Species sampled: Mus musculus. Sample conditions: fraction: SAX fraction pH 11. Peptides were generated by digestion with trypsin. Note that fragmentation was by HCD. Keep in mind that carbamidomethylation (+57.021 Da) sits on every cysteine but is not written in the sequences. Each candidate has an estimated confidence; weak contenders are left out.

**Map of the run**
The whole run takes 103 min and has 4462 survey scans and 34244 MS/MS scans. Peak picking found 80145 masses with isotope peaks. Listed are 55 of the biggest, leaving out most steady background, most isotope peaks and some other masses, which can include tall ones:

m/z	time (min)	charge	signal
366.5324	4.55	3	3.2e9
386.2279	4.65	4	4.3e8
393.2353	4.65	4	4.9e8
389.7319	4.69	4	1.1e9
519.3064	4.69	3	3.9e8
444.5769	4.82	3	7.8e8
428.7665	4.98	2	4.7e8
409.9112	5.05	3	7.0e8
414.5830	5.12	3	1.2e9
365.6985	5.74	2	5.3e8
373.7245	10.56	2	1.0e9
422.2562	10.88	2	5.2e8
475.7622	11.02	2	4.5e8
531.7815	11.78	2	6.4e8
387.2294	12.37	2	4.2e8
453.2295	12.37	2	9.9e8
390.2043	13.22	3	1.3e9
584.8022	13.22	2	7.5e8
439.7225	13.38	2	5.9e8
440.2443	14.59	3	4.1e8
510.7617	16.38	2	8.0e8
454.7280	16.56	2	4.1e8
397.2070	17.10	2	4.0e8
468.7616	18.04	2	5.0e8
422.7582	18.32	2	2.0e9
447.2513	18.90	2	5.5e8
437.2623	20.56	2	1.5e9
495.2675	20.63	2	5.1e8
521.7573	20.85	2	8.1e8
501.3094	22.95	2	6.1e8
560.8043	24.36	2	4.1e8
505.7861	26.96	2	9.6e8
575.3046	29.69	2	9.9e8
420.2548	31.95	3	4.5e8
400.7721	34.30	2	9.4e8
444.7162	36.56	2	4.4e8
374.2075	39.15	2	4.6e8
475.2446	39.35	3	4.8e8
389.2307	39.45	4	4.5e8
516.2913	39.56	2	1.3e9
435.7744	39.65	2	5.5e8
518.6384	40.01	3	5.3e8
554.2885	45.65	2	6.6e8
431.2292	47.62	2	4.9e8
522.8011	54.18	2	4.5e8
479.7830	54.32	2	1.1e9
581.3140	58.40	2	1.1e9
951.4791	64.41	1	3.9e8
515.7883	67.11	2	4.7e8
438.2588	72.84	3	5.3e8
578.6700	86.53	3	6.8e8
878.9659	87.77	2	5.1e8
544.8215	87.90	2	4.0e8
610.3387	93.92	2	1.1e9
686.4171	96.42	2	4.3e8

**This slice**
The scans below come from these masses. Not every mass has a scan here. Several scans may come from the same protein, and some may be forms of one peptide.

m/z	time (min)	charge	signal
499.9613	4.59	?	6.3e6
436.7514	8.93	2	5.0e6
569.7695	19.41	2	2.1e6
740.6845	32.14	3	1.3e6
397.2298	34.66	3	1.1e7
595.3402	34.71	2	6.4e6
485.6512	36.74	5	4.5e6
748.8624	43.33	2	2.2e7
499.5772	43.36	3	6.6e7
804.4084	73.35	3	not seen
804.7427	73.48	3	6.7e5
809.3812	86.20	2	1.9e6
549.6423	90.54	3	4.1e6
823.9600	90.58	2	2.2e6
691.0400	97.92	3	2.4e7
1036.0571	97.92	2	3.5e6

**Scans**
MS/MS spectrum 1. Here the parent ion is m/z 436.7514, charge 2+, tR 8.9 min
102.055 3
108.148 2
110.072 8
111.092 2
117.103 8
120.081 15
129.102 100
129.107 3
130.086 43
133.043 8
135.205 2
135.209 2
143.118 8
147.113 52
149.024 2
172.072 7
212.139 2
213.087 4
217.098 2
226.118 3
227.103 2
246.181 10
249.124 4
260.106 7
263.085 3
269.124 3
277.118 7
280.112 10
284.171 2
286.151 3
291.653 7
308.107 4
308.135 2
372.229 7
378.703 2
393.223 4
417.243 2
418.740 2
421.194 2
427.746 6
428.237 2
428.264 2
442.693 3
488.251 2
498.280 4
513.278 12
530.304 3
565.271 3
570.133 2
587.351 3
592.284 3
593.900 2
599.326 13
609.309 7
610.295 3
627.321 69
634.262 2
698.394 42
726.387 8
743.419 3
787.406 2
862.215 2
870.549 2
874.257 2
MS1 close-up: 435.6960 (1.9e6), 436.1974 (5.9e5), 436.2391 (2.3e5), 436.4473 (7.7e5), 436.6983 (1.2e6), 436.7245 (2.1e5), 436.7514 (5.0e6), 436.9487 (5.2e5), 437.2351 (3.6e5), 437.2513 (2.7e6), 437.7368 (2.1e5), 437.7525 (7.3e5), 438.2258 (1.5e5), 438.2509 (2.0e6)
Fragment ions: 147.113: y1; 246.181: y2; 417.243: y4; 587.351: y6; 372.229: y7²⁺; 286.151: b2; 513.278: b5; 627.321: b6; 726.387: b7; 129.102: y1-H2O; 130.086: y1-NH3; 269.124: b2-NH3; 609.309: b6-H2O; 610.295: b6-NH3; 102.055: a1; 599.326: a6; 698.394: a7; 427.746: prec-H2O²⁺; 428.237: prec-NH3²⁺; 172.072: GN internal
Candidate peptides: {"ERGIGNVK": 0.99}
Protein: E3 SUMO-protein ligase RanBP2 (Ranbp2, Q9ERU9)

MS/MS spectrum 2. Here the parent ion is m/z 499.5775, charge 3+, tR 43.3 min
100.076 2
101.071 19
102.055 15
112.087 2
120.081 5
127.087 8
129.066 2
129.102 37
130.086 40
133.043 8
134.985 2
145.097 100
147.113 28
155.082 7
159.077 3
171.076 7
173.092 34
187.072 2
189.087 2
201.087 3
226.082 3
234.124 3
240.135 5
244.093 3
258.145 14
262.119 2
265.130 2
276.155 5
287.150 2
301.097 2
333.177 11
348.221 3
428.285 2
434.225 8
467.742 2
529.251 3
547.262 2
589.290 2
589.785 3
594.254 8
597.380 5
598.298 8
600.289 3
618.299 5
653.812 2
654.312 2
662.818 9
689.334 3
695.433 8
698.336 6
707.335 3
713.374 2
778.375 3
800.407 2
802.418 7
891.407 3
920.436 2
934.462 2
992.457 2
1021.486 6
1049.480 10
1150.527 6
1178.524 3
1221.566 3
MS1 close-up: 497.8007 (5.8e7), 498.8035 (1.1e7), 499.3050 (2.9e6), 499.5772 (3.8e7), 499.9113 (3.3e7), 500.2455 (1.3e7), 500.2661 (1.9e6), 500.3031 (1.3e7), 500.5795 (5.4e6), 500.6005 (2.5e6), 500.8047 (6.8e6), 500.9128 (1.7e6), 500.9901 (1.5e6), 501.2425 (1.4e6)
Fragment ions: 147.113: y1; 276.155: y2; 333.177: y3; 434.225: y4; 594.254: y5; 707.335: y6; 778.375: y7; 467.742: y8²⁺; 598.298: y10²⁺; 662.818: y11²⁺; 698.336: y12²⁺; 173.092: b2; 1221.566: b11; 129.102: y1-H2O; 130.086: y1-NH3; 258.145: y2-H2O; 689.334: y6-H2O; 589.290: y10-H2O²⁺; 589.785: y10-NH3²⁺; 653.812: y11-H2O²⁺; 155.082: b2-H2O; 145.097: a2; 159.077: TG internal; 187.072: GE internal; 201.087: AE internal; 226.082: EN-H2O internal; 234.124: NF-CO internal; 244.093: EN internal; 262.119: NF internal; 547.262: ENFR internal; 102.055: imm. E; 112.087: imm. R-NH3; 120.081: imm. F; 133.043: imm. C(cam); 654.312: y11-H2O²⁺ 13C
Candidate peptides: {"TAENFRALCTGEK": 0.99}
Protein: E3 SUMO-protein ligase RanBP2 (Ranbp2, Q9ERU9) (or a close relative)

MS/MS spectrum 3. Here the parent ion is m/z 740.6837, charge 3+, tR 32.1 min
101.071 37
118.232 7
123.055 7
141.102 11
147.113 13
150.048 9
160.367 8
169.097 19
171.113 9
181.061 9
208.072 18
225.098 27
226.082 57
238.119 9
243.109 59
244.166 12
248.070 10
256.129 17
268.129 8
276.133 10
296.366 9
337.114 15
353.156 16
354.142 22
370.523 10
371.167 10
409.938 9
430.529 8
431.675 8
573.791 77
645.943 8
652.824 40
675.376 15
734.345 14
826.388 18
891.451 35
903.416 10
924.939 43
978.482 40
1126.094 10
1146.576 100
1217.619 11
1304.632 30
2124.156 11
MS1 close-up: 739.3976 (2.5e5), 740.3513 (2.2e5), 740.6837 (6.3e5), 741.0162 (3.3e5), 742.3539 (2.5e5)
Fragment ions: 147.113: y1; 244.166: y2; 675.376: y6; 891.451: y8; 978.482: y9; 1146.576: y11; 573.791: y11²⁺; 1217.619: y12; 1304.632: y13; 652.824: y13²⁺; 924.939: y18²⁺; 243.109: b2; 371.167: b3; 225.098: b2-H2O; 226.082: b2-NH3; 353.156: b3-H2O; 354.142: b3-NH3; 101.071: a1; 734.345: prec-H2O³⁺; 141.102: AP-CO internal; 169.097: AP internal; 238.119: SAP-H2O internal; 248.070: SC internal; 256.129: SAP internal
Candidate peptides: {"QNQPTSCVSAPASSETSRSPK isolated at M+1": 0.99}
Protein: E3 SUMO-protein ligase RanBP2 (Ranbp2, Q9ERU9)

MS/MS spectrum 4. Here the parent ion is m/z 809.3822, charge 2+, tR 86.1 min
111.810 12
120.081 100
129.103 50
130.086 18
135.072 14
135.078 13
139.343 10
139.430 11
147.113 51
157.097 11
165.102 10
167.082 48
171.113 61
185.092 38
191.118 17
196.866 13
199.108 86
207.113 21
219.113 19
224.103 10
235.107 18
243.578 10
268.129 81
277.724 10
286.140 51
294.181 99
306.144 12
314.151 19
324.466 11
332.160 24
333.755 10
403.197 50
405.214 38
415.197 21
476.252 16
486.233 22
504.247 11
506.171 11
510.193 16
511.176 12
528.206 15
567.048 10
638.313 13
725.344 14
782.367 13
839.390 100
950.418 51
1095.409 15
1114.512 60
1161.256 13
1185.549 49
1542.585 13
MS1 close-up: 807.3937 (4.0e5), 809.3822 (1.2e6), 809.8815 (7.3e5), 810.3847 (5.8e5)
Fragment ions: 147.113: y1; 294.181: y2; 638.313: y5; 725.344: y6; 782.367: y7; 839.390: y8; 1114.512: y10; 1185.549: y11; 199.108: b2; 286.140: b3; 504.247: b5; 129.103: y1-H2O; 130.086: y1-NH3; 405.214: y3-H2O; 950.418: y9-NH3; 268.129: b3-H2O; 415.197: b4-H2O; 486.233: b5-H2O; 171.113: a2; 476.252: a5; 157.097: PS-CO internal; 167.082: PS-H2O internal; 185.092: PS internal; 191.118: FA-CO internal; 207.113: SF-CO internal; 219.113: FA internal; 235.107: SF internal; 306.144: SFA internal; 314.151: PSF-H2O internal; 332.160: PSF internal; 403.197: PSFA internal; 120.081: imm. F
Candidate peptides: {"TPSFAFQGGSNTEFK": 0.99}
Protein: E3 SUMO-protein ligase RanBP2 (Ranbp2, Q9ERU9)

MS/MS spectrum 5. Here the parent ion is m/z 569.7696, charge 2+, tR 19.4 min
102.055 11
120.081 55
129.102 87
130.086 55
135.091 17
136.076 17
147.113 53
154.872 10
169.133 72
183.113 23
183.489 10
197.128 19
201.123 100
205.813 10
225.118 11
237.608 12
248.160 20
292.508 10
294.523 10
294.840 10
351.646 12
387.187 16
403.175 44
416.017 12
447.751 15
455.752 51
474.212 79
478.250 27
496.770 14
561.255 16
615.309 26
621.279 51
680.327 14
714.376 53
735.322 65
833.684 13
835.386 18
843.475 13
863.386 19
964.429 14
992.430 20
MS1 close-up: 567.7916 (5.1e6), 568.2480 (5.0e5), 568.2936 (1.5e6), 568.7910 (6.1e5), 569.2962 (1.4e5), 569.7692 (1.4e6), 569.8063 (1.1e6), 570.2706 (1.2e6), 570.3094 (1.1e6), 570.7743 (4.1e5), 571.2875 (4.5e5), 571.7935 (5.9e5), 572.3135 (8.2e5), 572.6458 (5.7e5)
Fragment ions: 147.113: y1; 403.175: b3; 474.212: b4; 237.608: b4²⁺; 621.279: b5; 735.322: b6; 863.386: b7; 992.430: b8; 129.102: y1-H2O; 130.086: y1-NH3; 387.187: y3-NH3; 835.386: a7; 964.429: a8; 561.255: prec-NH3²⁺; 102.055: imm. E; 120.081: imm. F
Candidate peptides: {"RMDAFNQEK": 0.99}
Protein: Bridging integrator 3 (Bin3, Q9JI08)

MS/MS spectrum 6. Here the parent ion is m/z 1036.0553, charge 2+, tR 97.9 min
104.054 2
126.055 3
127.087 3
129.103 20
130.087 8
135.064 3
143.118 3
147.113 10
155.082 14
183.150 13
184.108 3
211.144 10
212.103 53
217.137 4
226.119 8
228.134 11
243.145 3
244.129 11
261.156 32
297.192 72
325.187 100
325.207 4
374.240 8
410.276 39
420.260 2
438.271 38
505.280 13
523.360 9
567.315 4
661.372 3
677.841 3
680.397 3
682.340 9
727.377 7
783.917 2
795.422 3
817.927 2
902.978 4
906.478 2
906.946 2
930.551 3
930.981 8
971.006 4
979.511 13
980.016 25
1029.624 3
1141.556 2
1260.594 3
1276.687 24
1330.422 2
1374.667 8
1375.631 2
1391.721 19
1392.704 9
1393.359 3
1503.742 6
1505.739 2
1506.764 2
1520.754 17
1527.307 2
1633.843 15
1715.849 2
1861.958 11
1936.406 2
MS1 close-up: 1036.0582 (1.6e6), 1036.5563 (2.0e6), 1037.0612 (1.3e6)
Fragment ions: 147.113: y1; 261.156: y2; 374.240: y3; 505.280: y4; 661.372: y6; 930.551: y8; 1029.624: y9; 1276.687: y11; 1391.721: y12; 1520.754: y13; 1633.843: y14; 930.981: y17²⁺; 979.511: y18²⁺; 211.144: b2; 325.187: b4; 438.271: b5; 680.397: b7; 795.422: b8; 1141.556: b11; 783.917: b15²⁺; 129.103: y1-H2O; 130.087: y1-NH3; 243.145: y2-H2O; 244.129: y2-NH3; 1503.742: y13-NH3; 971.006: y18-NH3²⁺; 420.260: b5-H2O; 183.150: a2; 297.192: a4; 410.276: a5; 127.087: PG-CO internal; 155.082: PG internal; 212.103: PGG internal; 228.134: IN internal; 567.315: PGGIIE internal; 104.054: imm. M; 980.016: y18²⁺ 13C
Candidate peptides: {"IPGGIIEDSCVLRGVMINK": 0.99}
Protein: T-complex protein 1 subunit gamma (Cct3, P80318)

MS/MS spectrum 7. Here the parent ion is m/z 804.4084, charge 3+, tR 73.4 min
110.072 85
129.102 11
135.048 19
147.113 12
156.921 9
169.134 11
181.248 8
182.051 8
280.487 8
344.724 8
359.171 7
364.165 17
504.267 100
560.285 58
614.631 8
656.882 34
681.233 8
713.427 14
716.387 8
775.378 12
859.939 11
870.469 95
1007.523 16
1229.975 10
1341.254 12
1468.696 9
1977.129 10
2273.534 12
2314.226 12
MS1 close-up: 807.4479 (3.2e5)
Fragment ions: 147.113: y1; 364.165: y3; 560.285: y5; 775.378: y7; 870.469: b8; 1007.523: b9; 504.267: b9²⁺; 129.102: y1-H2O; 859.939: b16-H2O²⁺; 110.072: imm. H
Candidate peptides: {"VTDRVGIEHIGETEVTNPVGCK isolated at M+1": 0.90}
Protein: E3 SUMO-protein ligase RanBP2 (Ranbp2, Q9ERU9)

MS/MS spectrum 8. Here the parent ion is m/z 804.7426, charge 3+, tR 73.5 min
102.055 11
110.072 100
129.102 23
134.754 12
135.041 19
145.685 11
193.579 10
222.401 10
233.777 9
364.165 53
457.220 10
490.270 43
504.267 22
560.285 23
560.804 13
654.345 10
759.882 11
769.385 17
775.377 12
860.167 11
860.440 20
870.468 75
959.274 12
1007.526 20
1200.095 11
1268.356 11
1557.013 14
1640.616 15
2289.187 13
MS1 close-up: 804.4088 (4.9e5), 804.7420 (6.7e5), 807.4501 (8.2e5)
Fragment ions: 364.165: y3; 560.285: y5; 775.377: y7; 870.468: b8; 1007.526: b9; 504.267: b9²⁺; 560.804: b10²⁺; 129.102: y1-H2O; 759.882: b14-H2O²⁺; 102.055: imm. E; 110.072: imm. H
Candidate peptides: {"VTDRVGIEHIGETEVTNPVGCK isolated at M+2": 0.90}
Protein: E3 SUMO-protein ligase RanBP2 (Ranbp2, Q9ERU9)

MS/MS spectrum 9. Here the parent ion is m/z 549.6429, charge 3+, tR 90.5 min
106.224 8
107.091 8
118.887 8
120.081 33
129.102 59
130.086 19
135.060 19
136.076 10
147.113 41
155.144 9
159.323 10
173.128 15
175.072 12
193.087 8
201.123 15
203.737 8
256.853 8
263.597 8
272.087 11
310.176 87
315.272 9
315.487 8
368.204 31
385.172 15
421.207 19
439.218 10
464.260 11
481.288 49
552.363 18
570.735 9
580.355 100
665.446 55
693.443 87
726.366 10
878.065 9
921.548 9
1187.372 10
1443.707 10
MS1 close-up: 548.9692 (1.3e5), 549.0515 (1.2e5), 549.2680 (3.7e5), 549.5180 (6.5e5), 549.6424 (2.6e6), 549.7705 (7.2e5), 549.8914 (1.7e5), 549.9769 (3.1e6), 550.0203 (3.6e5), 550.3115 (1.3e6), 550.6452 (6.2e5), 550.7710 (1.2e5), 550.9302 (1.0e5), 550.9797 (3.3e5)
Fragment ions: 147.113: y1; 310.176: y2; 439.218: y3; 726.366: y6; 368.204: b3; 481.288: b4; 580.355: b5; 693.443: b6; 921.548: b8; 129.102: y1-H2O; 130.086: y1-NH3; 421.207: y3-H2O; 464.260: b4-NH3; 552.363: a5; 665.446: a6; 173.128: SL-CO internal; 175.072: SS internal; 201.123: SL internal; 136.076: imm. Y
Candidate peptides: {"NPRIVLLDSSLEYK": 0.99}
Protein: T-complex protein 1 subunit gamma (Cct3, P80318)

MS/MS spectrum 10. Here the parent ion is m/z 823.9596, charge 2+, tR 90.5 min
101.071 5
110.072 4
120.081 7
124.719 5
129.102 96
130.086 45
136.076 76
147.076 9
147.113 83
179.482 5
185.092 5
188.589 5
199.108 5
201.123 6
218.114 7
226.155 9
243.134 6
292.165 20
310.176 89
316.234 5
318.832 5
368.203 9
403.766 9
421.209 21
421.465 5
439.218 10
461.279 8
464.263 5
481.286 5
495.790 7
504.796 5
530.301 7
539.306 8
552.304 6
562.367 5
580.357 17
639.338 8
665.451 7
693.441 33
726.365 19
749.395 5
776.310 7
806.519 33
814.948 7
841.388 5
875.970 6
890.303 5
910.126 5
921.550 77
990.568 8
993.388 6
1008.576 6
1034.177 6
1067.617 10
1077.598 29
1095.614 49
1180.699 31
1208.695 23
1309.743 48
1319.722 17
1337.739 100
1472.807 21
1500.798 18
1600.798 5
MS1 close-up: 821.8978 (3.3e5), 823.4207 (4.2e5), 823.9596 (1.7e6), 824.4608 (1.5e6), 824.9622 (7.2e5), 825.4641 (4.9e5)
Same neutral mass as scan 9, at another charge and at about the same time. Shared peaks include that scan's b4, b5, b6, b8, y1, y2, y3 and y6.
Fragment ions: 147.113: y1; 310.176: y2; 439.218: y3; 552.304: y4; 639.338: y5; 726.365: y6; 841.388: y7; 368.203: b3; 481.286: b4; 580.357: b5; 693.441: b6; 806.519: b7; 403.766: b7²⁺; 921.550: b8; 461.279: b8²⁺; 1008.576: b9; 504.796: b9²⁺; 1095.614: b10; 1208.695: b11; 1337.739: b12; 1500.798: b13; 129.102: y1-H2O; 130.086: y1-NH3; 292.165: y2-H2O; 421.209: y3-H2O; 464.263: b4-NH3; 990.568: b9-H2O; 495.790: b9-H2O²⁺; 1077.598: b10-H2O; 539.306: b10-H2O²⁺; 1319.722: b12-H2O; 1067.617: a10; 1180.699: a11; 1309.743: a12; 1472.807: a13; 814.948: prec-H2O²⁺; 201.123: SL internal; 243.134: LE internal; 136.076: imm. Y
Candidate peptides: {"NPRIVLLDSSLEYK": 0.99}
Protein: T-complex protein 1 subunit gamma (Cct3, P80318)

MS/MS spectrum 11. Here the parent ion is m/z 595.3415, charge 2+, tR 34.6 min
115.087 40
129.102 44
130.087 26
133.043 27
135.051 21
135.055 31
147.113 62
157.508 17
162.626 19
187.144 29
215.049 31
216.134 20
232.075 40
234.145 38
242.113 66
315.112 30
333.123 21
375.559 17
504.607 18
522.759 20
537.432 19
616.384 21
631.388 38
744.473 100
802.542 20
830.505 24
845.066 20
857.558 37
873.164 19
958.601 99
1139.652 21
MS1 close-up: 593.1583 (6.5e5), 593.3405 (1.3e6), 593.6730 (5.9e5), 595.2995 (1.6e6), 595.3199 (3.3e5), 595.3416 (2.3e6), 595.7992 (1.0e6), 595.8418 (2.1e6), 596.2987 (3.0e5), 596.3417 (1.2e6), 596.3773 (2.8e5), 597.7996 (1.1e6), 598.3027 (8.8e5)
Fragment ions: 147.113: y1; 234.145: y2; 631.388: y6; 744.473: y7; 857.558: y8; 958.601: y9; 232.075: b2; 333.123: b3; 129.102: y1-H2O; 130.087: y1-NH3; 216.134: y2-H2O; 315.112: b3-H2O; 133.043: imm. C(cam)
Candidate peptides: {"ACTILLRGASK": 0.99}
Protein: T-complex protein 1 subunit gamma (Cct3, P80318)

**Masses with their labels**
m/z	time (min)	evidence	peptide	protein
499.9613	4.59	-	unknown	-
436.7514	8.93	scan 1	ERGIGNVK	Ranbp2
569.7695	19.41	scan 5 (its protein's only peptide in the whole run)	RMDAFNQEK	Bin3 (rests on one peptide)
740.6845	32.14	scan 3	QNQPTSCVSAPASSETSRSPK isolated at M+1	Ranbp2
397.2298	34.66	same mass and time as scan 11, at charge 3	ACTILLRGASK	Cct3
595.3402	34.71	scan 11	ACTILLRGASK	Cct3
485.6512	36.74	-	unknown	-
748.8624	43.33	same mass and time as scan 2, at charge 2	TAENFRALCTGEK	Ranbp2 (or a close relative)
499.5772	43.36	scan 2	TAENFRALCTGEK	Ranbp2 (or a close relative)
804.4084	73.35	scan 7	VTDRVGIEHIGETEVTNPVGCK isolated at M+1	Ranbp2
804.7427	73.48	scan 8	VTDRVGIEHIGETEVTNPVGCK isolated at M+2	Ranbp2
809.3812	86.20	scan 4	TPSFAFQGGSNTEFK	Ranbp2
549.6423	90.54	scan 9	NPRIVLLDSSLEYK	Cct3
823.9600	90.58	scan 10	NPRIVLLDSSLEYK	Cct3
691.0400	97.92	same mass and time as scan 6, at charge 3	IPGGIIEDSCVLRGVMINK	Cct3
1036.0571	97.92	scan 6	IPGGIIEDSCVLRGVMINK	Cct3

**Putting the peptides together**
- Scans 1, 2, 3, 4, 7 and 8: 5 peptides of E3 SUMO-protein ligase RanBP2 (Ranbp2, Q9ERU9). These scans cover residues 1207-1214, 1587-1607, 1704-1718, 2606-2627 and 2921-2933 of its 3053 residues. 1 of the peptides could also come from a close relative.
- Scans 6, 9, 10 and 11: 3 peptides of T-complex protein 1 subunit gamma (Cct3, P80318). These scans cover residues 204-222, 235-248 and 371-381 of its 545 residues.